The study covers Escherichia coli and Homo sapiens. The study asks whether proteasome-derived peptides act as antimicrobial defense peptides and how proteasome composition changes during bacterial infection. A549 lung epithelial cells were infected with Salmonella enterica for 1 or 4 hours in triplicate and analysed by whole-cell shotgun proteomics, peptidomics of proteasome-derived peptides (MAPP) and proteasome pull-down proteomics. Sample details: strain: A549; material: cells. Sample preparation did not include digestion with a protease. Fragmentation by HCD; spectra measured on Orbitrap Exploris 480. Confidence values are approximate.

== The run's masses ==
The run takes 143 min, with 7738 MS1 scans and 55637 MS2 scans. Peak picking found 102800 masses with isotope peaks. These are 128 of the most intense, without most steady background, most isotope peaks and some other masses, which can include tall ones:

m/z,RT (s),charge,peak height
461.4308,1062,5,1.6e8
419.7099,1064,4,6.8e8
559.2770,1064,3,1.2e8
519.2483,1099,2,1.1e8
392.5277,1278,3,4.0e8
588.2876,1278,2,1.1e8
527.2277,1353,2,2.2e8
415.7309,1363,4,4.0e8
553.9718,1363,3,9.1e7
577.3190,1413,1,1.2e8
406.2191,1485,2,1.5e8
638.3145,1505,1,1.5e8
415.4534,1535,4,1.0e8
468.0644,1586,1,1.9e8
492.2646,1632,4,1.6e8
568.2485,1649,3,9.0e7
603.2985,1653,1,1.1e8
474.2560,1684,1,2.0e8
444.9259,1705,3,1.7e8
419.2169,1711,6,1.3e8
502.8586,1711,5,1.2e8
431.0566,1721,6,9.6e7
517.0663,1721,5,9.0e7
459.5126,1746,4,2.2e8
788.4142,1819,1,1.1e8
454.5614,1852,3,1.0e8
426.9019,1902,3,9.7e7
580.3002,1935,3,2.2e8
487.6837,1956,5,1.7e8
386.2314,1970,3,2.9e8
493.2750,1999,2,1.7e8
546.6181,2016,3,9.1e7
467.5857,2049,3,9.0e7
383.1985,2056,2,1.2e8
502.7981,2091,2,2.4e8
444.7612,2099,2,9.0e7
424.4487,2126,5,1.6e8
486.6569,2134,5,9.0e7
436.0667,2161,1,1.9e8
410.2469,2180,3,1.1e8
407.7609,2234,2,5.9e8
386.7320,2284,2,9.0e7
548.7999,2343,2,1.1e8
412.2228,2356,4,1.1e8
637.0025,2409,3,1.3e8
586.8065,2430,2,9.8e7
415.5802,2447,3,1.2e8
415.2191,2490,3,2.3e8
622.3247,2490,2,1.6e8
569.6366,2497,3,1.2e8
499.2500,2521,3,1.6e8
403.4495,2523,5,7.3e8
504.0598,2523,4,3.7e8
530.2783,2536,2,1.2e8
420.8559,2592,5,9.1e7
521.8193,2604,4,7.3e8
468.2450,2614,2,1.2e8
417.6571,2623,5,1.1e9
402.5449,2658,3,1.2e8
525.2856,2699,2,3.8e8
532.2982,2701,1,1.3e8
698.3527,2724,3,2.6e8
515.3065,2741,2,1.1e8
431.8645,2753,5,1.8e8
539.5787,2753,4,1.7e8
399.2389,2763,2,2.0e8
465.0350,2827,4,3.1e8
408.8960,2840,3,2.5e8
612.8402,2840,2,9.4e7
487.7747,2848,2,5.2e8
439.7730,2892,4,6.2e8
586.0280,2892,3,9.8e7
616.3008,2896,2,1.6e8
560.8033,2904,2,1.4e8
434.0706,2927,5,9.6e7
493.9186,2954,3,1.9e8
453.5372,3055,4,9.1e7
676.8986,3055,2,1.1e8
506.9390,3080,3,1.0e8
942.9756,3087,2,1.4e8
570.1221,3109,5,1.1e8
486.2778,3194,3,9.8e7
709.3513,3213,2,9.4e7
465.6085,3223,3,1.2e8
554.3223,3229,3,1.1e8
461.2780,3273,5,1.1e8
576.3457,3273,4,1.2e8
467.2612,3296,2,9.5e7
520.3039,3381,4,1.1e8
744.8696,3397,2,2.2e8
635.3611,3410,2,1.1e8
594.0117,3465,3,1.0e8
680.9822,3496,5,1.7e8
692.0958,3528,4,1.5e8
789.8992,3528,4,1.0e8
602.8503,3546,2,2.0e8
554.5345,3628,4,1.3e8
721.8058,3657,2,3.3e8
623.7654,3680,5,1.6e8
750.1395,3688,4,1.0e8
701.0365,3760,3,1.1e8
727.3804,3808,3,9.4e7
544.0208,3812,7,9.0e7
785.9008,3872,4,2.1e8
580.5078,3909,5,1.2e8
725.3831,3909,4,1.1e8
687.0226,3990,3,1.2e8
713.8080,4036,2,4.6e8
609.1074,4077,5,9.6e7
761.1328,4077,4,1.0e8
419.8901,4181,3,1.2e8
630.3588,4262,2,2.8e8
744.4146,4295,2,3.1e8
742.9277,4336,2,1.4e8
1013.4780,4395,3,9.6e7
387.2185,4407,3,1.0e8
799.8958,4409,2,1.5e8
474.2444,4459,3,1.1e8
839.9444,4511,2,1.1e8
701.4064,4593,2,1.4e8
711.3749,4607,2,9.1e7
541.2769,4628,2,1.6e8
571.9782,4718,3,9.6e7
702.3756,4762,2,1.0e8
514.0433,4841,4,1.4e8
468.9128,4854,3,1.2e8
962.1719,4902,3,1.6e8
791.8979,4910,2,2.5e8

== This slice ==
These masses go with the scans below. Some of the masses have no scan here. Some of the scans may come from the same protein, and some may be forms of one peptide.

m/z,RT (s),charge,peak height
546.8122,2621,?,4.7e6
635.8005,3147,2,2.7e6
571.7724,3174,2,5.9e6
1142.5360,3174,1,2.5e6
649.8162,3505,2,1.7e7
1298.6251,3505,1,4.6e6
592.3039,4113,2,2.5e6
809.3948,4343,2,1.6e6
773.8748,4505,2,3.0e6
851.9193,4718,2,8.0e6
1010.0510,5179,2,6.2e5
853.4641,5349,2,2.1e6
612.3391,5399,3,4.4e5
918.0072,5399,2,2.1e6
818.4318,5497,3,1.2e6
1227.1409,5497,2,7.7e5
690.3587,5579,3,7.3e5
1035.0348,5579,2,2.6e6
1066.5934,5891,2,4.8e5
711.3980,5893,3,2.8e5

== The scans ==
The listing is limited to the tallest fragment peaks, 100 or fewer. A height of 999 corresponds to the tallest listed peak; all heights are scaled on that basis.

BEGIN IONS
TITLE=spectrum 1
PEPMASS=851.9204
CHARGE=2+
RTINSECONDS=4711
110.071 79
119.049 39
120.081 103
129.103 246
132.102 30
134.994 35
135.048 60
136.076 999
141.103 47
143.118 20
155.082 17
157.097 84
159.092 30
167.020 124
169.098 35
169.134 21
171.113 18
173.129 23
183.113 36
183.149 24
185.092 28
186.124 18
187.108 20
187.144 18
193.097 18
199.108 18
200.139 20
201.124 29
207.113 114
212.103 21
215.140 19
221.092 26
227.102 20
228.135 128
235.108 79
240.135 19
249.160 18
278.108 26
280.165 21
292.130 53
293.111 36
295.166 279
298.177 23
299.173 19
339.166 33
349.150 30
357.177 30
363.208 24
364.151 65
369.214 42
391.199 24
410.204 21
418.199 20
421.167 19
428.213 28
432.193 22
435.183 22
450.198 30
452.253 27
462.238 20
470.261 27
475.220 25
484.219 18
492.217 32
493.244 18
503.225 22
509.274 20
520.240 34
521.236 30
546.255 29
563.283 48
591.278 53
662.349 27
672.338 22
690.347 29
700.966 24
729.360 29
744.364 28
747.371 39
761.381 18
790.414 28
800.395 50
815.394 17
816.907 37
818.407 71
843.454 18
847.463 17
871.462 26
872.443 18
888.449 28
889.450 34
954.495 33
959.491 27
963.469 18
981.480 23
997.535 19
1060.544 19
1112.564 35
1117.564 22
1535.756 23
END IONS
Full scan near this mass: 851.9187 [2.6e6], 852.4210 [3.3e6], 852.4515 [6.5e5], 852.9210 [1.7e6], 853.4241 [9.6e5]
Ion assignments: y1+ = 132.102 | y2+ = 295.166 | y7+ = 744.364 | y8+ = 815.394 | y11+ = 1112.564 | b2+ = 157.097 | b3+ = 228.135 | b4+ = 391.199 | b5+ = 520.240 | b6+ = 591.278 | b9+ = 888.449 | b10+ = 959.491 | b11+ = 1060.544 | b12+ = 1117.564 | a2+ = 129.103 | a3+ = 200.139 | a6+ = 563.283 | int. AP-CO = 141.103 | int. VA-CO = 143.118 | int. AP = 169.098 | int. VA = 171.113 | int. SL-CO = 173.129 | int. SL-H2O = 183.113 | int. PS = 185.092 | int. GY-CO = 193.097 | int. SL = 201.124 | int. AY-CO = 207.113 | int. GY = 221.092 | int. AY = 235.108 | int. PSL-H2O = 280.165 | int. YGA = 292.130 | int. YE = 293.111 | int. PSL = 298.177 | int. GYGA = 349.150 | int. AYE = 364.151 | int. APSL = 369.214 | int. PSLAT = 470.261 | Y immonium = 136.076
Best match: GVAYEAPSLATGYGAYL
Certainty: 99%
Could also be: none found

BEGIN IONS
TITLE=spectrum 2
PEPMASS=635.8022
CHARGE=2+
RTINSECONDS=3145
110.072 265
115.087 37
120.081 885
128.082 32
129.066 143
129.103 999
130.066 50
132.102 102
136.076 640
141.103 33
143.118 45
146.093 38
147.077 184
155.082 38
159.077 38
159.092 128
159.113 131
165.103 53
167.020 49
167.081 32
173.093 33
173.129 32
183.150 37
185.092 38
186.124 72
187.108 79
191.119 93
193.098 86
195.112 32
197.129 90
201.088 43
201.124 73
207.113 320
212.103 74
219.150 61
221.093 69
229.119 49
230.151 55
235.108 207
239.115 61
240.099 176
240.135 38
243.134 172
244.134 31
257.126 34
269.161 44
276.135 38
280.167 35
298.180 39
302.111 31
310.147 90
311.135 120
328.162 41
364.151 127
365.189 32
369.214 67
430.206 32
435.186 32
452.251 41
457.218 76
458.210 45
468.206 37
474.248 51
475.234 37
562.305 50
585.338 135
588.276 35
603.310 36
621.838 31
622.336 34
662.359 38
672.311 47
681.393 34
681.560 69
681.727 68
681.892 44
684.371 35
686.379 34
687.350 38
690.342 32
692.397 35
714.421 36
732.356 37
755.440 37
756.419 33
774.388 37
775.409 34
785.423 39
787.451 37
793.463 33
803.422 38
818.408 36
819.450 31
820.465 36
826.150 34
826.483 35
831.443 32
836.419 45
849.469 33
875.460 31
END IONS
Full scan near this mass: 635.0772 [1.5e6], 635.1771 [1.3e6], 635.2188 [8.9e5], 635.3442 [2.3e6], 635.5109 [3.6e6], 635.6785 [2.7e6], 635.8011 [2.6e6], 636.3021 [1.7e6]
Ion assignments: y2+ = 147.077 | y5+ = 468.206 | y9+ = 836.419 | b2+ = 235.108 | b3+ = 364.151 | b4+ = 435.186 | b7+ = 732.356 | y2-H2O+ = 129.066 | y9-H2O+ = 818.408 | a2+ = 207.113 | Y immonium = 136.076
Best match: AYEAPSLATGYGA
Certainty: 98%
Could also be: none found

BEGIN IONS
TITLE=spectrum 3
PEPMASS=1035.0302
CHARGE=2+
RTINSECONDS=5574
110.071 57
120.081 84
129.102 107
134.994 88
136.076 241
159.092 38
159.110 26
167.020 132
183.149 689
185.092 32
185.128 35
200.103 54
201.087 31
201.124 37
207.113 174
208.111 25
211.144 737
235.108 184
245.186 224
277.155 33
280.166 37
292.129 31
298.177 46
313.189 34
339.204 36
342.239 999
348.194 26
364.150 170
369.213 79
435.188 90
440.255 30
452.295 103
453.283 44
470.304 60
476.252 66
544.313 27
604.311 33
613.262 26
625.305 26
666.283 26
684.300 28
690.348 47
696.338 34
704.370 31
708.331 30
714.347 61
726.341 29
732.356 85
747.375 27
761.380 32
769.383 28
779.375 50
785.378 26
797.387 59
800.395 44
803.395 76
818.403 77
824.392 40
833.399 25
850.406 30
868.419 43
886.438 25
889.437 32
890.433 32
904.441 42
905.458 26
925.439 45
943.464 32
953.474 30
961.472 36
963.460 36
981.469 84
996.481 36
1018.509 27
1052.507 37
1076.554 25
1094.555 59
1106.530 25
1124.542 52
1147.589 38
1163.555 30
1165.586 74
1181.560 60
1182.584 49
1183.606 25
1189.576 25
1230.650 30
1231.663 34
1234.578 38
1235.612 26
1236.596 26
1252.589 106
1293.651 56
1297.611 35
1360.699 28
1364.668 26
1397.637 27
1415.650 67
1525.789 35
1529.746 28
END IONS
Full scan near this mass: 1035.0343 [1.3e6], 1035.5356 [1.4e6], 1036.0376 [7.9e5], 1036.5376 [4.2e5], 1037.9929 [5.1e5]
Relative to scan 2, the neutral mass is about 798.46 Da heavier. The peaks in common include that scan's b2+, b3+, b4+ and b7+.
Ion assignments: y2+ = 245.186 | y3+ = 342.239 | b2+ = 235.108 | b3+ = 364.150 | b4+ = 435.188 | b7+ = 732.356 | b8+ = 803.395 | b9+ = 904.441 | b10+ = 961.472 | b12+ = 1181.560 | b13+ = 1252.589 | b14+ = 1415.650 | b7-H2O+ = 714.347 | b8-H2O+ = 785.378 | b9-H2O+ = 886.438 | b13-H2O+ = 1234.578 | b14-H2O+ = 1397.637 | a2+ = 207.113 | int. PSL-H2O = 280.166 | int. YGA = 292.129 | int. PSL = 298.177 | int. LAQ = 313.189 | int. QPL = 339.204 | int. AYL = 348.194 | int. APSL = 369.213 | int. YLAQ = 476.252 | Y immonium = 136.076
Best match: AYEAPSLATGYGAYLAQPLL
Certainty: 99%
Could also be: none found

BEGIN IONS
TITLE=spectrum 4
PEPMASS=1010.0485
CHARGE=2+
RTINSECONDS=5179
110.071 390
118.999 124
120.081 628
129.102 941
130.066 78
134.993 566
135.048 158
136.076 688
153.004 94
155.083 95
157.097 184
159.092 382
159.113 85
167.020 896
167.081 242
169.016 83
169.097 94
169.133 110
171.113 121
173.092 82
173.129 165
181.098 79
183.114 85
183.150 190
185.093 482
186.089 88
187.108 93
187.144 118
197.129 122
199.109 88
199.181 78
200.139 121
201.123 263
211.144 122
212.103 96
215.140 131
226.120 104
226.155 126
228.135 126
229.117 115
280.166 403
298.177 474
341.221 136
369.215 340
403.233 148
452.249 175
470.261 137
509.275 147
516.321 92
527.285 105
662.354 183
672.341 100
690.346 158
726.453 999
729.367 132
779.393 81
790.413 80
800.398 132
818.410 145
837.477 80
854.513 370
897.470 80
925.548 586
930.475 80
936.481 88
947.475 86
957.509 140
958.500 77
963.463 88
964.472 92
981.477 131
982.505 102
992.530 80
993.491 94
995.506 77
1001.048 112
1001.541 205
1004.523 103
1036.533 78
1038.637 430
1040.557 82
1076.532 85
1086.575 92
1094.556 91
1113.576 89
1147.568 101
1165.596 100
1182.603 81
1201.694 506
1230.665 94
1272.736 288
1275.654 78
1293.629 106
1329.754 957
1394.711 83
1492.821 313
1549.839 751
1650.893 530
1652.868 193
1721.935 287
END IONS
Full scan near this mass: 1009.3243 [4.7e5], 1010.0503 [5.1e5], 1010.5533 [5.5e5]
Ion assignments: y3+ = 403.233 | y4+ = 516.321 | y6+ = 726.453 | y7+ = 854.513 | y8+ = 925.548 | y9+ = 1038.637 | y10+ = 1201.694 | y11+ = 1272.736 | y12+ = 1329.754 | y13+ = 1492.821 | y14+ = 1549.839 | y15+ = 1650.893 | y16+ = 1721.935 | b2+ = 185.093 | b3+ = 298.177 | b4+ = 369.215 | b5+ = 470.261 | b6+ = 527.285 | b7+ = 690.346 | b9+ = 818.410 | b10+ = 981.477 | b11+ = 1094.556 | b12+ = 1165.596 | y2-H2O+ = 229.117 | y7-NH3+ = 837.477 | b2-H2O+ = 167.081 | b3-H2O+ = 280.166 | b5-H2O+ = 452.249 | b6-H2O+ = 509.275 | b7-H2O+ = 672.341 | b8-H2O+ = 729.367 | b9-H2O+ = 800.398 | b10-H2O+ = 963.463 | b11-H2O+ = 1076.532 | b12-H2O+ = 1147.568 | b13-H2O+ = 1275.654 | a2+ = 157.097 | a4+ = 341.221 | a7+ = 662.354 | a9+ = 790.413 | parent-H2O++ = 1001.048 | parent-NH3++ = 1001.541 | int. AT-H2O = 155.083 | int. AT = 173.092 | int. SL-CO = 173.129 | int. SL-H2O = 183.114 | int. PL-CO = 183.150 | int. SL = 201.123 | int. PL = 211.144 | int. QP = 226.120 | Y immonium = 136.076 | b10-H2O+ 13C = 964.472
Best match: PSLATGYGAYLAQPLLREV
Certainty: 99%
Could also be: none found

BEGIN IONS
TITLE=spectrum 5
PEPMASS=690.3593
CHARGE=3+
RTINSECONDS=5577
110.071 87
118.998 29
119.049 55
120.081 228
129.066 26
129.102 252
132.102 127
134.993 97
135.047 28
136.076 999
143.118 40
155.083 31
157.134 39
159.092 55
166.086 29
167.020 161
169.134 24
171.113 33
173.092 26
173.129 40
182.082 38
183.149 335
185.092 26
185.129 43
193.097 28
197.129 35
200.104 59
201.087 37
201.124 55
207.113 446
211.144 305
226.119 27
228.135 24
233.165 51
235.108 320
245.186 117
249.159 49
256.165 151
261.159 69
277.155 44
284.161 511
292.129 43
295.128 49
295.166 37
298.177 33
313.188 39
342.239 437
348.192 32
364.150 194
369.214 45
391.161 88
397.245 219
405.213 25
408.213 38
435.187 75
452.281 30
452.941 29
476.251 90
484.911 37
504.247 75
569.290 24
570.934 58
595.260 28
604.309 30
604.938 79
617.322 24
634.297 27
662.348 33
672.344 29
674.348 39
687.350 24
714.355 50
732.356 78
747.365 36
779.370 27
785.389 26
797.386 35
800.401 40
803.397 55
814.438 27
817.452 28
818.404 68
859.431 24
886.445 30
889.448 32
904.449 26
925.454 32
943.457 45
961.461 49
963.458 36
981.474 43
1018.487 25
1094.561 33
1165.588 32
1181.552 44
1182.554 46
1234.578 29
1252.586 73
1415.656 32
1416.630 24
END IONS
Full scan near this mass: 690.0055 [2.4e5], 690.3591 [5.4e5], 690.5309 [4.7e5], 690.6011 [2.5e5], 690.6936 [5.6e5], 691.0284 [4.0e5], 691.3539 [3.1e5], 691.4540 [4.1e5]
The same neutral mass as scan 3, in a different charge state and at about the same time. The peaks in common include that scan's b8+, b9+, b10+, b12+, b13+, b14+, y2+ and y3+.
Ion assignments: y1+ = 132.102 | y2+ = 245.186 | y3+ = 342.239 | b2+ = 235.108 | b3+ = 364.150 | b4+ = 435.187 | b7+ = 732.356 | b8+ = 803.397 | b9+ = 904.449 | b10+ = 961.461 | b12+ = 1181.552 | b13+ = 1252.586 | b14+ = 1415.656 | b7-H2O+ = 714.355 | b8-H2O+ = 785.389 | b10-H2O+ = 943.457 | b13-H2O+ = 1234.578 | a2+ = 207.113 | int. YGA = 292.129 | int. PSL = 298.177 | int. LAQ = 313.188 | int. AYL = 348.192 | int. APSL = 369.214 | int. GAYL = 405.213 | int. YLAQ = 476.251 | Y immonium = 136.076 | b12+ 13C = 1182.554
Best match: AYEAPSLATGYGAYLAQPLL
Certainty: 99%
Could also be: none found

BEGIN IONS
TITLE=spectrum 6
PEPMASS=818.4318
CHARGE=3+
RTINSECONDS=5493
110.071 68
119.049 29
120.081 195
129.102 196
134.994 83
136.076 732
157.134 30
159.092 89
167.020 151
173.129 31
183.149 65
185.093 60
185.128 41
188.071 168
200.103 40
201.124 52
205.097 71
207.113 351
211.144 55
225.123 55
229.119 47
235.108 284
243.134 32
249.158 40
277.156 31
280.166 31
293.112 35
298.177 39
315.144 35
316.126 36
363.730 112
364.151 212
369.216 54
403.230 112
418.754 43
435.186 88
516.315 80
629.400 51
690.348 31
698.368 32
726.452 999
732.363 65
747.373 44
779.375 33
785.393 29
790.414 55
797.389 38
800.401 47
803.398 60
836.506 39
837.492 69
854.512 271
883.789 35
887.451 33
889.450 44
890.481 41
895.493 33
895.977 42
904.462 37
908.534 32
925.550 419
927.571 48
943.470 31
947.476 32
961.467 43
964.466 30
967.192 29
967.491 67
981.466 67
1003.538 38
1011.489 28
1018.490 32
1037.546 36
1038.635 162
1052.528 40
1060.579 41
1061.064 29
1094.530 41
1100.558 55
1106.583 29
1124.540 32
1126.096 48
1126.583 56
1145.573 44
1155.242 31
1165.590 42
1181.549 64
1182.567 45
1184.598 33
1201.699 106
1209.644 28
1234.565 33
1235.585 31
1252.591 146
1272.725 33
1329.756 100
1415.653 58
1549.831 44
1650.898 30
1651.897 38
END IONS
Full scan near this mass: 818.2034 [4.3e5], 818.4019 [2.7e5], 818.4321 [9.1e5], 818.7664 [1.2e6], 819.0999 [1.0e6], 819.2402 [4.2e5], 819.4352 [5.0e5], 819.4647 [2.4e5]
Relative to scan 5, the neutral mass is about 384.22 Da heavier. The peaks in common include that scan's b3+, b4+, b7+, b8+, b10+, b12+, b13+ and b14+. Shifted by that mass: that scan's y1+ to 516.315 (y4+ here), y2+ to 629.400 (y5+ here), y3+ to 726.452 (y6+ here).
Ion assignments: y3+ = 403.230 | y4+ = 516.315 | y5+ = 629.400 | y6+ = 726.452 | y6++ = 363.730 | y7+ = 854.512 | y8+ = 925.550 | y9+ = 1038.635 | y10+ = 1201.699 | y11+ = 1272.725 | y12+ = 1329.756 | y14+ = 1549.831 | y15+ = 1650.898 | b2+ = 235.108 | b3+ = 364.151 | b4+ = 435.186 | b7+ = 732.363 | b8+ = 803.398 | b10+ = 961.467 | b11+ = 1124.540 | b12+ = 1181.549 | b13+ = 1252.591 | b14+ = 1415.653 | y2-H2O+ = 229.119 | y7-H2O+ = 836.506 | y7-NH3+ = 837.492 | y7-H2O++ = 418.754 | b8-H2O+ = 785.393 | b13-H2O+ = 1234.565 | a2+ = 207.113 | int. LA-CO = 157.134 | int. SL-CO = 173.129 | int. PL-CO = 183.149 | int. PS = 185.093 | int. LA = 185.128 | int. AQ = 200.103 | int. SL = 201.124 | int. PL = 211.144 | int. YL-CO = 249.158 | int. YL = 277.156 | int. PSL-H2O = 280.166 | int. YE = 293.112 | int. PSL = 298.177 | int. APSL = 369.216 | Y immonium = 136.076 | y15+ 13C = 1651.897
Best match: AYEAPSLATGYGAYLAQPLLREV
Certainty: 99%
Could also be: none found

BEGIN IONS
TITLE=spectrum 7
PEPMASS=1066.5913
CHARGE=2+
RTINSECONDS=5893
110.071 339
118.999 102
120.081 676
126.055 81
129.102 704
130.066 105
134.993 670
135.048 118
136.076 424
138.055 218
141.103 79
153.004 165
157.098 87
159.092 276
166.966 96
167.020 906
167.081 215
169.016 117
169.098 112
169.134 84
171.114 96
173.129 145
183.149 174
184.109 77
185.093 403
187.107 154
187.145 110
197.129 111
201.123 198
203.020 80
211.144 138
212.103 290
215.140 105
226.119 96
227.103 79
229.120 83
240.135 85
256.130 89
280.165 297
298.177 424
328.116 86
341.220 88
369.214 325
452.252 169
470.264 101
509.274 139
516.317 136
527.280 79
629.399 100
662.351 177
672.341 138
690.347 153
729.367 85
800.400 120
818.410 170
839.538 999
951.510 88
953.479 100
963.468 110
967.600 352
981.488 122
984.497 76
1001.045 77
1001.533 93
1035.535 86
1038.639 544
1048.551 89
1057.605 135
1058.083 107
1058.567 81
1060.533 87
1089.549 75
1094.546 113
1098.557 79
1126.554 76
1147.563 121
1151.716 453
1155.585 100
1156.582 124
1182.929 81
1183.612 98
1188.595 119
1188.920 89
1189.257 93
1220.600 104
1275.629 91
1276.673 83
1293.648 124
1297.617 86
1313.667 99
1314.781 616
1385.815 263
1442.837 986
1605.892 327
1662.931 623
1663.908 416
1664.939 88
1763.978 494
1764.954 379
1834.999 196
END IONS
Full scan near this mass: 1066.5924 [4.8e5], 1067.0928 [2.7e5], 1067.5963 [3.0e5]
Against scan 4, this peptide measures about 113.09 Da heavier. The peaks in common include that scan's b2+, b3+, b4+, b5+, b6+, b7+, b9+ and b11+. Moved by the same mass: that scan's y3+ to 516.317 (y4+ here), y4+ to 629.399 (y5+ here), y6+ to 839.538 (y7+ here), y7+ to 967.600 (y8+ here), y8+ to 1038.639 (y9+ here).
Ion assignments: y4+ = 516.317 | y5+ = 629.399 | y7+ = 839.538 | y8+ = 967.600 | y9+ = 1038.639 | y10+ = 1151.716 | y11+ = 1314.781 | y12+ = 1385.815 | y13+ = 1442.837 | y14+ = 1605.892 | y15+ = 1662.931 | y16+ = 1763.978 | y17+ = 1834.999 | b2+ = 185.093 | b3+ = 298.177 | b4+ = 369.214 | b5+ = 470.264 | b6+ = 527.280 | b7+ = 690.347 | b9+ = 818.410 | b11+ = 1094.546 | b13+ = 1293.648 | b18++ = 951.510 | b19++ = 1001.045 | b2-H2O+ = 167.081 | b3-H2O+ = 280.165 | b5-H2O+ = 452.252 | b6-H2O+ = 509.274 | b7-H2O+ = 672.341 | b9-H2O+ = 800.400 | b10-H2O+ = 963.468 | b13-H2O+ = 1275.629 | a2+ = 157.098 | a4+ = 341.220 | a7+ = 662.351 | parent-NH3++ = 1058.083 | int. SL-CO = 173.129 | int. PL-CO = 183.149 | int. SL = 201.123 | int. PL = 211.144 | int. QP = 226.119 | int. EV = 229.120 | Y immonium = 136.076
Best match: PSLATGYGAYLAQPLLREVL
Certainty: 99%
Could also be: none found

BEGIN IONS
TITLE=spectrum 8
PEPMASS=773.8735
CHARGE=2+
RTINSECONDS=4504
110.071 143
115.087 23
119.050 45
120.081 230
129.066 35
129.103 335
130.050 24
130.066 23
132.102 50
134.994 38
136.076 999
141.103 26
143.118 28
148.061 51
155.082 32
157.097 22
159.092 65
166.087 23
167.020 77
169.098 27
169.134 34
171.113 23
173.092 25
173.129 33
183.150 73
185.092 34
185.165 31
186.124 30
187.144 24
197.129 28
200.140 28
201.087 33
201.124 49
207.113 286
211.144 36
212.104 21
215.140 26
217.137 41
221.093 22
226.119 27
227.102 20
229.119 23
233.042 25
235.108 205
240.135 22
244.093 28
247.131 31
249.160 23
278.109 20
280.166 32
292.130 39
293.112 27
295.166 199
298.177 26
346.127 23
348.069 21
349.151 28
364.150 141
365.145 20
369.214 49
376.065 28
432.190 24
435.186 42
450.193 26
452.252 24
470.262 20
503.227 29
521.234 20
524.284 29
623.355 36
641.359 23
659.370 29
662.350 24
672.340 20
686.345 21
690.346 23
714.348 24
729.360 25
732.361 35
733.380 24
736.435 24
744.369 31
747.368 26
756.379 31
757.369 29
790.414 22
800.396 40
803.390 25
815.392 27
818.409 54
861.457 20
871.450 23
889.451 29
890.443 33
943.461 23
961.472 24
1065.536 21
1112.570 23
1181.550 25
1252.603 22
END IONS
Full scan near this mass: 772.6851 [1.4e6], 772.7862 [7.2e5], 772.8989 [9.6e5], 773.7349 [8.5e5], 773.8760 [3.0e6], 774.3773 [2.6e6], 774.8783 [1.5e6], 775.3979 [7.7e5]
Compared with scan 1, this peptide measures about 156.09 Da lighter. Shared peaks include that scan's y1+, y2+, y7+, y8+ and y11+. Moved by the same mass: scan 1's b4+ to 235.108 (b2+ here), b5+ to 364.150 (b3+ here), b6+ to 435.186 (b4+ here), b9+ to 732.361 (b7+ here), b10+ to 803.390 (b8+ here).
Ion assignments: y1+ = 132.102 | y2+ = 295.166 | y7+ = 744.369 | y8+ = 815.392 | y11+ = 1112.570 | b2+ = 235.108 | b3+ = 364.150 | b4+ = 435.186 | b7+ = 732.361 | b8+ = 803.390 | b10+ = 961.472 | b12+ = 1181.550 | b13+ = 1252.603 | b7-H2O+ = 714.348 | b10-H2O+ = 943.461 | a2+ = 207.113 | int. GA = 129.066 | int. AP-CO = 141.103 | int. AT-H2O = 155.082 | int. PS-CO = 157.097 | int. AP = 169.098 | int. AT = 173.092 | int. SL-CO = 173.129 | int. PS = 185.092 | int. EA = 201.087 | int. SL = 201.124 | int. GY = 221.093 | int. PSL-H2O = 280.166 | int. YGA = 292.130 | int. YE = 293.112 | int. PSL = 298.177 | int. GYGA = 349.151 | int. APSL = 369.214 | int. PSLAT = 470.262 | Y immonium = 136.076
Best match: AYEAPSLATGYGAYL
Certainty: 99%
Could also be: none found

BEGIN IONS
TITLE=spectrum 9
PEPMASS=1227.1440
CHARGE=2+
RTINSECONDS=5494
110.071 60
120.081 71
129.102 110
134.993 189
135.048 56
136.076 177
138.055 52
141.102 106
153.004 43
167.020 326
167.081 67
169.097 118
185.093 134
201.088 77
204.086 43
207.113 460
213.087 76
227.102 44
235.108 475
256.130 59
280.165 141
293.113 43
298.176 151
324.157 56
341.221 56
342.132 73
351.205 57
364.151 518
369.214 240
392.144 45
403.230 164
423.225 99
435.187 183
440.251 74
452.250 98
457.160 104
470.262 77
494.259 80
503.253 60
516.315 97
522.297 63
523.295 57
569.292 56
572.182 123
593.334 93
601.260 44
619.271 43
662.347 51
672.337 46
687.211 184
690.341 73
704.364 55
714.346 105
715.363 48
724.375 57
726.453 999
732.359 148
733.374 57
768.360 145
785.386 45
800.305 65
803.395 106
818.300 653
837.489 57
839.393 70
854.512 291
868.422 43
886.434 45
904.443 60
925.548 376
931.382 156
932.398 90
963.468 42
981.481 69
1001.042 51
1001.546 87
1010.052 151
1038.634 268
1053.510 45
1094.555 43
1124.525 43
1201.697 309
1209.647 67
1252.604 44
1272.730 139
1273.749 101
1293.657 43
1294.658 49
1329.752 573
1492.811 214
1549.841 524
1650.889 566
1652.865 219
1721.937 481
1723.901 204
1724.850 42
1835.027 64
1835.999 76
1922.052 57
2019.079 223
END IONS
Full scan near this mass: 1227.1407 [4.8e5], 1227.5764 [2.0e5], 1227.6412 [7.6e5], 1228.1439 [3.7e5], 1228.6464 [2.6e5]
Same neutral mass as scan 6, in a different charge state and at about the same time. The peaks in common include that scan's y7+, y8+, y9+, y10+, y11+, y12+, y14+ and y15+.
Ion assignments: y3+ = 403.230 | y4+ = 516.315 | y6+ = 726.453 | y7+ = 854.512 | y8+ = 925.548 | y9+ = 1038.634 | y10+ = 1201.697 | y11+ = 1272.730 | y12+ = 1329.752 | y13+ = 1492.811 | y14+ = 1549.841 | y15+ = 1650.889 | y16+ = 1721.937 | y17+ = 1835.027 | y18+ = 1922.052 | y19+ = 2019.079 | y19++ = 1010.052 | b2+ = 235.108 | b3+ = 364.151 | b4+ = 435.187 | b6+ = 619.271 | b7+ = 732.359 | b8+ = 803.395 | b9+ = 904.443 | b11+ = 1124.525 | y7-NH3+ = 837.489 | y19-H2O++ = 1001.042 | y19-NH3++ = 1001.546 | b6-H2O+ = 601.260 | b7-H2O+ = 714.346 | b8-H2O+ = 785.386 | b9-H2O+ = 886.434 | a2+ = 207.113 | a7+ = 704.364 | int. AP-CO = 141.102 | int. PS-H2O = 167.081 | int. AP = 169.097 | int. PS = 185.093 | int. EA = 201.088 | int. APS = 256.130 | int. PSL-H2O = 280.165 | int. YE = 293.113 | int. PSL = 298.176 | int. APSL = 369.214 | int. PSLAT = 470.262 | Y immonium = 136.076
Best match: AYEAPSLATGYGAYLAQPLLREV
Certainty: 99%
Could also be: none found

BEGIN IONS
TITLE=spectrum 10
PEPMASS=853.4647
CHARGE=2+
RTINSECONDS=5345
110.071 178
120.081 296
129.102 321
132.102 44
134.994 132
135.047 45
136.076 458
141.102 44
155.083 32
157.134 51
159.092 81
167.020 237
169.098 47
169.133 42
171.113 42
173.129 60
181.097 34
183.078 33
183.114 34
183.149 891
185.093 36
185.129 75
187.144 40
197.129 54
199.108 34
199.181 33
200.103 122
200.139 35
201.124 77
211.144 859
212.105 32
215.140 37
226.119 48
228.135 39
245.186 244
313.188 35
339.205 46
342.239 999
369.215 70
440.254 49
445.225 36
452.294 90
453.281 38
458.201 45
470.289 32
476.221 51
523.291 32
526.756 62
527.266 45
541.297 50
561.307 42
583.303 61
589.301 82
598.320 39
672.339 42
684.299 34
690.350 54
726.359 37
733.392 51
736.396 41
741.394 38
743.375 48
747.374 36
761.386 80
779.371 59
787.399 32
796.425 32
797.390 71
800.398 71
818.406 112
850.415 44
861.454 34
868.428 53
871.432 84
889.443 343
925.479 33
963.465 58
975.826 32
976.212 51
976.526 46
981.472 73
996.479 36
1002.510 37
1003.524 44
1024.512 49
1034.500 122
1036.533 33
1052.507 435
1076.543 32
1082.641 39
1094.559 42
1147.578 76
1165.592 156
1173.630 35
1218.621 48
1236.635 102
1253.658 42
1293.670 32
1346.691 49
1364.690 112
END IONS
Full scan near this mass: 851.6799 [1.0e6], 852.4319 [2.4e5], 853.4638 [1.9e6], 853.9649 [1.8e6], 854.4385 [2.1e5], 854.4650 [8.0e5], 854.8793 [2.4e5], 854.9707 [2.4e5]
Relative to scan 3, the neutral mass is about 363.13 Da lighter. The peaks in common include scan 3's y2+ and y3+. Moved by the same mass: that scan's b7+ to 369.215 (b4+ here), b8+ to 440.254 (b5+ here), b9+ to 541.297 (b6+ here), b13+ to 889.443 (b10+ here), b14+ to 1052.507 (b11+ here).
Ion assignments: y1+ = 132.102 | y2+ = 245.186 | y3+ = 342.239 | b2+ = 169.098 | b4+ = 369.215 | b5+ = 440.254 | b6+ = 541.297 | b7+ = 598.320 | b8+ = 761.386 | b9+ = 818.406 | b10+ = 889.443 | b11+ = 1052.507 | b12+ = 1165.592 | b13+ = 1236.635 | b14+ = 1364.690 | b6-H2O+ = 523.291 | b8-H2O+ = 743.375 | b9-H2O+ = 800.398 | b10-H2O+ = 871.432 | b11-H2O+ = 1034.500 | b12-H2O+ = 1147.578 | b13-H2O+ = 1218.621 | a2+ = 141.102 | a3+ = 228.135 | a8+ = 733.392 | a10+ = 861.454 | a11+ = 1024.512 | int. LAQ = 313.188 | int. QPL = 339.205 | Y immonium = 136.076
Best match: APSLATGYGAYLAQPLL
Certainty: 98%
Could also be: none found

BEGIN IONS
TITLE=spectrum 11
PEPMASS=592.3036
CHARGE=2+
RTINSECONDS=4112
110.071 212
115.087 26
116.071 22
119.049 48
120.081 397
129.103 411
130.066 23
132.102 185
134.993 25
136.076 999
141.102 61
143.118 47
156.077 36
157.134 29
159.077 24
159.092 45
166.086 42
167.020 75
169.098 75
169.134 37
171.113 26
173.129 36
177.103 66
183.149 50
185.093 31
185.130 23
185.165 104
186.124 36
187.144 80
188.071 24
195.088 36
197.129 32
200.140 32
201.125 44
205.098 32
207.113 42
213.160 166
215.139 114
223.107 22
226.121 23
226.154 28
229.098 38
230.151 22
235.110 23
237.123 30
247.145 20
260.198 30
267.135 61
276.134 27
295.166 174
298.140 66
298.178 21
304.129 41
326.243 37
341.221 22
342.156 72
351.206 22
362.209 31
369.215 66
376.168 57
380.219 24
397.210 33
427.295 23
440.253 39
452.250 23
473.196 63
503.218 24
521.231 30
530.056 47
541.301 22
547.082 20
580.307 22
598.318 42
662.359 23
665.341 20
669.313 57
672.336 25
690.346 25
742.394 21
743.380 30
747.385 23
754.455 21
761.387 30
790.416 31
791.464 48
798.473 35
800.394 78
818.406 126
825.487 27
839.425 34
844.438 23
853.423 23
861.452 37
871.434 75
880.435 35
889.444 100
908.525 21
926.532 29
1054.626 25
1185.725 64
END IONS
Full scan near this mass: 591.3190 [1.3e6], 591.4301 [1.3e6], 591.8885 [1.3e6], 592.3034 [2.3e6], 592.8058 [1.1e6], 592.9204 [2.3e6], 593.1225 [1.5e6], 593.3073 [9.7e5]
Compared with scan 8, the neutral mass is about 363.14 Da lighter. Recurring here: scan 8's y1+ and y2+. Moved by the same mass: scan 8's b7+ to 369.215 (b4+ here), b8+ to 440.253 (b5+ here), b10+ to 598.318 (b7+ here), b12+ to 818.406 (b9+ here), b13+ to 889.444 (b10+ here).
Ion assignments: y1+ = 132.102 | y2+ = 295.166 | b2+ = 169.098 | b4+ = 369.215 | b5+ = 440.253 | b6+ = 541.301 | b7+ = 598.318 | b8+ = 761.387 | b9+ = 818.406 | b10+ = 889.444 | b4-H2O+ = 351.206 | b7-H2O+ = 580.307 | b8-H2O+ = 743.380 | b9-H2O+ = 800.394 | b10-H2O+ = 871.434 | a2+ = 141.102 | a4+ = 341.221 | a9+ = 790.416 | a10+ = 861.452 | int. PSL = 298.178 | Y immonium = 136.076
Best match: APSLATGYGAYL
Certainty: 99%
Could also be: none found

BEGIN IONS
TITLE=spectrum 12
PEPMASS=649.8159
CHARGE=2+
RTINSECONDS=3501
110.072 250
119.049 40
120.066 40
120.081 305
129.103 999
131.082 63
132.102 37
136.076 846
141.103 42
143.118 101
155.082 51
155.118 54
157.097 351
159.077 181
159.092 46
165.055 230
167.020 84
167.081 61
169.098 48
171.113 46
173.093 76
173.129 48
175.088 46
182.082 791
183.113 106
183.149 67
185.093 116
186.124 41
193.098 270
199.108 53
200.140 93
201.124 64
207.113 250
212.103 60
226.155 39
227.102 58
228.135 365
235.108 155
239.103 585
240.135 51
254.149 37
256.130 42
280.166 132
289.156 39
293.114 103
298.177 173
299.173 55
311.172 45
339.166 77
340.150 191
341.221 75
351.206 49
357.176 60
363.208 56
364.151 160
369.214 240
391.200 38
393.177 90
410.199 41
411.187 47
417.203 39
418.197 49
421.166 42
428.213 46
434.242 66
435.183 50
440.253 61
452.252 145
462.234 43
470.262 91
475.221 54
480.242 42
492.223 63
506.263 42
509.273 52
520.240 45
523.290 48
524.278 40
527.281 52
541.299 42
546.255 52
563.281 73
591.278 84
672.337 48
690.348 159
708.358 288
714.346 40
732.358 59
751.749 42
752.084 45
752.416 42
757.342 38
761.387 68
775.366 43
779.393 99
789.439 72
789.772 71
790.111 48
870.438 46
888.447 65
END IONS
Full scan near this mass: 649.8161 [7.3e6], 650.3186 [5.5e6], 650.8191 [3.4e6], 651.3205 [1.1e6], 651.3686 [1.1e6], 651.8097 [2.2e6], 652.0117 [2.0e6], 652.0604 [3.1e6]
Against scan 1, the neutral mass is about 404.21 Da lighter. The peaks in common include that scan's b2+, b3+, b4+, b5+, b6+ and b9+. Shifted by that mass: scan 1's y7+ to 340.150 (y3+ here), y8+ to 411.187 (y4+ here), y11+ to 708.358 (y7+ here).
Ion assignments: y1+ = 182.082 | y2+ = 239.103 | y3+ = 340.150 | y4+ = 411.187 | y5+ = 524.278 | y7+ = 708.358 | y8+ = 779.393 | b2+ = 157.097 | b3+ = 228.135 | b4+ = 391.200 | b5+ = 520.240 | b6+ = 591.278 | b8+ = 775.366 | b9+ = 888.447 | y4-H2O+ = 393.177 | y5-H2O+ = 506.263 | y7-H2O+ = 690.348 | y8-H2O+ = 761.387 | b9-H2O+ = 870.438 | a2+ = 129.103 | a3+ = 200.140 | a6+ = 563.281 | int. TG-CO = 131.082 | int. AP-CO = 141.103 | int. VA-CO = 143.118 | int. AT-H2O = 155.082 | int. TG = 159.077 | int. PS-H2O = 167.081 | int. AP = 169.098 | int. VA = 171.113 | int. AT = 173.093 | int. SL-CO = 173.129 | int. SL-H2O = 183.113 | int. PS = 185.093 | int. SL = 201.124 | int. AY-CO = 207.113 | int. AY = 235.108 | int. APS = 256.130 | int. PSL-H2O = 280.166 | int. YE = 293.114 | int. PSL = 298.177 | int. AYE = 364.151 | int. APSL = 369.214 | int. PSLAT = 470.262 | int. PSLATG = 527.281 | Y immonium = 136.076
Best match: GVAYEAPSLATGY
Certainty: 99%
Could also be: none found

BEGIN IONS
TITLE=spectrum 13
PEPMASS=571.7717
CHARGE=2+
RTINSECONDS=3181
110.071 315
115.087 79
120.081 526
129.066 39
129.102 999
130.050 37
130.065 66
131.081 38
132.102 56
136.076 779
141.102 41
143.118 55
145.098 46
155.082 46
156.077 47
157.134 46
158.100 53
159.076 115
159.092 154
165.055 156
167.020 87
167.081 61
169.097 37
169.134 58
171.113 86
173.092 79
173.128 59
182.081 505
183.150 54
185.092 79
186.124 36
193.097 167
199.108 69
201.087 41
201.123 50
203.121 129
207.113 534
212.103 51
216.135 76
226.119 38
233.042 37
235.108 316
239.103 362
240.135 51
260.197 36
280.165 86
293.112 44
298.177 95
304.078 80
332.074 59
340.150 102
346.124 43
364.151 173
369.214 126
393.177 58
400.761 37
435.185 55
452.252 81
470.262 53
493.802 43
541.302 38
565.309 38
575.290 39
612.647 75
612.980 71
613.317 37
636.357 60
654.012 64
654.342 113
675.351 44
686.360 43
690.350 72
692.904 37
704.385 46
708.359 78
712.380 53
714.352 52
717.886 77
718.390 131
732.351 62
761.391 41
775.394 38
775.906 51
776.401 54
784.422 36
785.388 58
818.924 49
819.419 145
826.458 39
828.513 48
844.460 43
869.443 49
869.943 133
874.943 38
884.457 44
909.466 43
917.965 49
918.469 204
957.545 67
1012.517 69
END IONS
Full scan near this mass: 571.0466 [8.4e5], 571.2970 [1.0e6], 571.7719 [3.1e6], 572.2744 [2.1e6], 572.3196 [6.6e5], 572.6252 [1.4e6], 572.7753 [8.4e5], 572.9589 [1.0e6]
Compared with scan 2, this peptide measures about 128.06 Da lighter. Shared peaks include that scan's b2+, b3+, b4+ and b7+. Shifted by that mass: that scan's y5+ to 340.150 (y3+ here), y9+ to 708.359 (y7+ here).
Ion assignments: y1+ = 182.081 | y2+ = 239.103 | y3+ = 340.150 | y7+ = 708.359 | b2+ = 235.108 | b3+ = 364.151 | b4+ = 435.185 | b7+ = 732.351 | y4-H2O+ = 393.177 | y7-H2O+ = 690.350 | y8-H2O+ = 761.391 | b7-H2O+ = 714.352 | b8-H2O+ = 785.388 | a2+ = 207.113 | int. PSL-H2O = 280.165 | int. PSL = 298.177 | int. APSL = 369.214 | int. PSLAT = 470.262 | Y immonium = 136.076
Best match: AYEAPSLATGY
Certainty: 99%
Could also be: none found

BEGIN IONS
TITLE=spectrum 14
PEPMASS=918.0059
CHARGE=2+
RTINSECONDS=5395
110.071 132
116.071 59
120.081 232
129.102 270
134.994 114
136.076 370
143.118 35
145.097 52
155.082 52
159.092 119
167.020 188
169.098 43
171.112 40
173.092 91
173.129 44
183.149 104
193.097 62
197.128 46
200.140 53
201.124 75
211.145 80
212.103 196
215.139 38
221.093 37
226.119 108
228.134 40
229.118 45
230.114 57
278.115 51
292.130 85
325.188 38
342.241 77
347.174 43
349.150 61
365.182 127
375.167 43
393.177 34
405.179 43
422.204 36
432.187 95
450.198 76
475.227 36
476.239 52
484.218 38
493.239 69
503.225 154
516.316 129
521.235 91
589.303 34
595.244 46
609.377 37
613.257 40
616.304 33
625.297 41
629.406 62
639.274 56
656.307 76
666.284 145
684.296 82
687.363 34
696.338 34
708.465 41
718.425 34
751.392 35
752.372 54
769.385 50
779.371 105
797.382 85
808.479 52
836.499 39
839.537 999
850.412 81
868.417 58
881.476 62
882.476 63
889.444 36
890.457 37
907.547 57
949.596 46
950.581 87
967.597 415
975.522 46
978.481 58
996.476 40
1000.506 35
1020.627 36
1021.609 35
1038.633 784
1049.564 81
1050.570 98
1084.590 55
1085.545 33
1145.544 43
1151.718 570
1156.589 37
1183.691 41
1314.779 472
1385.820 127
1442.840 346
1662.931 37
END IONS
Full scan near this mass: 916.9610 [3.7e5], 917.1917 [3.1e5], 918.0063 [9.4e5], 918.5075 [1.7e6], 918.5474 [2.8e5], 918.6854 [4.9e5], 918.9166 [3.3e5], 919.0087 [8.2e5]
Against scan 7, this peptide measures about 297.17 Da lighter. The peaks in common include scan 7's y7+, y8+, y9+, y10+, y11+, y12+, y13+ and y15+. Moved by the same mass: scan 7's b5+ to 173.092 (b2+ here), b6+ to 230.114 (b3+ here), b7+ to 393.177 (b4+ here), b9+ to 521.235 (b6+ here), b11+ to 797.382 (b8+ here).
Ion assignments: y4+ = 516.316 | y5+ = 629.406 | y7+ = 839.537 | y8+ = 967.597 | y9+ = 1038.633 | y10+ = 1151.718 | y11+ = 1314.779 | y12+ = 1385.820 | y13+ = 1442.840 | y15+ = 1662.931 | b2+ = 173.092 | b3+ = 230.114 | b4+ = 393.177 | b5+ = 450.198 | b6+ = 521.235 | b7+ = 684.296 | b8+ = 797.382 | b9+ = 868.417 | b10+ = 996.476 | y9-H2O+ = 1020.627 | y9-NH3+ = 1021.609 | b2-H2O+ = 155.082 | b3-H2O+ = 212.103 | b4-H2O+ = 375.167 | b5-H2O+ = 432.187 | b6-H2O+ = 503.225 | b7-H2O+ = 666.284 | b8-H2O+ = 779.371 | b9-H2O+ = 850.412 | a2+ = 145.097 | a4+ = 365.182 | a5+ = 422.204 | a6+ = 493.239 | a7+ = 656.307 | a8+ = 769.385 | int. PL-CO = 183.149 | int. GY-CO = 193.097 | int. EV-CO = 201.124 | int. PL = 211.145 | int. GY = 221.093 | int. QP = 226.119 | int. EV = 229.118 | int. GYG = 278.115 | int. YGA = 292.130 | int. GYGA = 349.150 | int. PLLRE = 609.377 | Y immonium = 136.076
Best match: ATGYGAYLAQPLLREVL
Certainty: 99%
Could also be: none found

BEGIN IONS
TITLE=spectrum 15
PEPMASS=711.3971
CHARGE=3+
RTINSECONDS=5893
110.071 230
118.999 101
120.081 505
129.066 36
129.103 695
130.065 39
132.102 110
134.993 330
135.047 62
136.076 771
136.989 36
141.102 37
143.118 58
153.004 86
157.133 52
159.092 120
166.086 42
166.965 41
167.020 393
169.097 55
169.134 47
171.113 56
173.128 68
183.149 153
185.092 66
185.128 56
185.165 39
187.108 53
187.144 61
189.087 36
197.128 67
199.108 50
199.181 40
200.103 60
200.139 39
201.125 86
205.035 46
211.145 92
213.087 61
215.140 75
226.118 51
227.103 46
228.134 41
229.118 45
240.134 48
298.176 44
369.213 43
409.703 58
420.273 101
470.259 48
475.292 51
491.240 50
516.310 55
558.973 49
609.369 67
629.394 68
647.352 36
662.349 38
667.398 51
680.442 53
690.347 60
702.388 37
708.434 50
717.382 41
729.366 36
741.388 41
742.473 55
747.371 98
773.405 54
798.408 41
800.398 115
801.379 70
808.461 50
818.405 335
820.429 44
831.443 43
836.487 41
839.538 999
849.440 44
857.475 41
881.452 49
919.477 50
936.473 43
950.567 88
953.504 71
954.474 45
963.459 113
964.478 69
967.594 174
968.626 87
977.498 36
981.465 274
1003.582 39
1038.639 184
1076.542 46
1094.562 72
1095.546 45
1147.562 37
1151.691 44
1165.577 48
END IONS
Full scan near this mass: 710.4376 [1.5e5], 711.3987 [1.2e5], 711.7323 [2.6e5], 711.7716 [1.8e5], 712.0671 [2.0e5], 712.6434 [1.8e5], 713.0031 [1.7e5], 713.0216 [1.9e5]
Same neutral mass as scan 7, at another charge and at about the same time. Recurring here: that scan's b7+, b9+, b11+, y4+, y5+, y7+, y8+ and y9+.
Ion assignments: y1+ = 132.102 | y4+ = 516.310 | y5+ = 629.394 | y6+ = 742.473 | y7+ = 839.538 | y7++ = 420.273 | y8+ = 967.594 | y9+ = 1038.639 | b2+ = 185.092 | b3+ = 298.176 | b4+ = 369.213 | b5+ = 470.259 | b7+ = 690.347 | b8+ = 747.371 | b9+ = 818.405 | b10+ = 981.465 | b11+ = 1094.562 | b12+ = 1165.577 | y8-NH3+ = 950.567 | y8-H2O++ = 475.292 | b8-H2O+ = 729.366 | b9-H2O+ = 800.398 | b10-H2O+ = 963.459 | b11-H2O+ = 1076.542 | b12-H2O+ = 1147.562 | a7+ = 662.349 | int. GA = 129.066 | int. LA-CO = 157.133 | int. SL-CO = 173.128 | int. PL-CO = 183.149 | int. LA = 185.128 | int. AQ = 200.103 | int. SL = 201.125 | int. PL = 211.145 | int. QP = 226.118 | int. EV = 229.118 | int. PLLRE = 609.369 | Y immonium = 136.076
Best match: PSLATGYGAYLAQPLLREVL
Certainty: 99%
Could also be: none found

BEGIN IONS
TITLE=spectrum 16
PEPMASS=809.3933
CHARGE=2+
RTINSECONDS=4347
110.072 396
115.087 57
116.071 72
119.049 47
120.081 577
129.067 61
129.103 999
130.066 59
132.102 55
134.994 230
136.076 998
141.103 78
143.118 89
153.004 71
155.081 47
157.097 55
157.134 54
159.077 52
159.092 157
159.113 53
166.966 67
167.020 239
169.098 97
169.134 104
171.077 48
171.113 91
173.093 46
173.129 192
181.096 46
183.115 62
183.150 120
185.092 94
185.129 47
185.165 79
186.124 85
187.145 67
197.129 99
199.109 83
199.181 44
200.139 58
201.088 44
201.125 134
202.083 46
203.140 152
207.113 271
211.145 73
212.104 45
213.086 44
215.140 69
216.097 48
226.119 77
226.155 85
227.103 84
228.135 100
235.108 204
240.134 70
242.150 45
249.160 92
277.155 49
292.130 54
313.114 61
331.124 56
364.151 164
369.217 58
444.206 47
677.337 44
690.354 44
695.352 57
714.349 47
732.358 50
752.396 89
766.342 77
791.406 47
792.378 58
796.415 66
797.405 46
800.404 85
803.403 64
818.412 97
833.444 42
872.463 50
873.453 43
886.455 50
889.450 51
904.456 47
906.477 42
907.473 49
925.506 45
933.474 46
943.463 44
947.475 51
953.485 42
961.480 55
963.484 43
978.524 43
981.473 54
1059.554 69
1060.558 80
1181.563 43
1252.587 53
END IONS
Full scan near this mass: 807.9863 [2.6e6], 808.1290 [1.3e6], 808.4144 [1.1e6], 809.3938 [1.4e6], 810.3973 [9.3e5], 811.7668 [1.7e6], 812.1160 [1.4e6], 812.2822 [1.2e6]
Compared with scan 8, this peptide measures about 71.04 Da heavier. Recurring here: scan 8's b2+, b3+, b7+, b8+, b10+, b12+ and b13+. Shifted by that mass: scan 8's y1+ to 203.140 (y2+ here).
Ion assignments: y2+ = 203.140 | y7+ = 714.349 | b2+ = 235.108 | b3+ = 364.151 | b7+ = 732.358 | b8+ = 803.403 | b9+ = 904.456 | b10+ = 961.480 | b12+ = 1181.563 | b13+ = 1252.587 | y2-H2O+ = 185.129 | b10-H2O+ = 943.463 | a2+ = 207.113 | a10+ = 933.474 | parent-H2O++ = 800.404 | int. YGA = 292.130 | int. APSL = 369.217 | Y immonium = 136.076
Best match: AYEAPSLATGYGAYLA
Certainty: 99%
Could also be: none found

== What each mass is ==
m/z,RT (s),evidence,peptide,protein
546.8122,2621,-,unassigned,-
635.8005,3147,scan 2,AYEAPSLATGYGA,PSMB4
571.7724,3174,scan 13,AYEAPSLATGY,PSMB4
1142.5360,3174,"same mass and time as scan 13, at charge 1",AYEAPSLATGY,PSMB4
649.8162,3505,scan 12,GVAYEAPSLATGY,PSMB4
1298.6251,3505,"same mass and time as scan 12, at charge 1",GVAYEAPSLATGY,PSMB4
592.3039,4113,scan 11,APSLATGYGAYL,PSMB4
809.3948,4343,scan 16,AYEAPSLATGYGAYLA,PSMB4
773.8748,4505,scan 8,AYEAPSLATGYGAYL,PSMB4
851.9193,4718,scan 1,GVAYEAPSLATGYGAYL,PSMB4
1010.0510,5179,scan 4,PSLATGYGAYLAQPLLREV,PSMB4
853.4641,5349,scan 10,APSLATGYGAYLAQPLL,PSMB4
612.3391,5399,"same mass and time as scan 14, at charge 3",ATGYGAYLAQPLLREVL,PSMB4
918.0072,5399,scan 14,ATGYGAYLAQPLLREVL,PSMB4
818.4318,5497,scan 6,AYEAPSLATGYGAYLAQPLLREV,PSMB4
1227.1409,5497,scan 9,AYEAPSLATGYGAYLAQPLLREV,PSMB4
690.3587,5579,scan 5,AYEAPSLATGYGAYLAQPLL,PSMB4
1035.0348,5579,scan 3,AYEAPSLATGYGAYLAQPLL,PSMB4
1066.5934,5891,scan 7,PSLATGYGAYLAQPLLREVL,PSMB4
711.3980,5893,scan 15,PSLATGYGAYLAQPLLREVL,PSMB4

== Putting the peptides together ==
- Scans 1, 2, 3, 4, 5, 6, 7, 8, 9, 10, 11, 12, 13, 14, 15 and 16: 13 peptides of Proteasome subunit beta type-4 (PSMB4, P28070). These scans cover residues 174-199 of its 264 residues.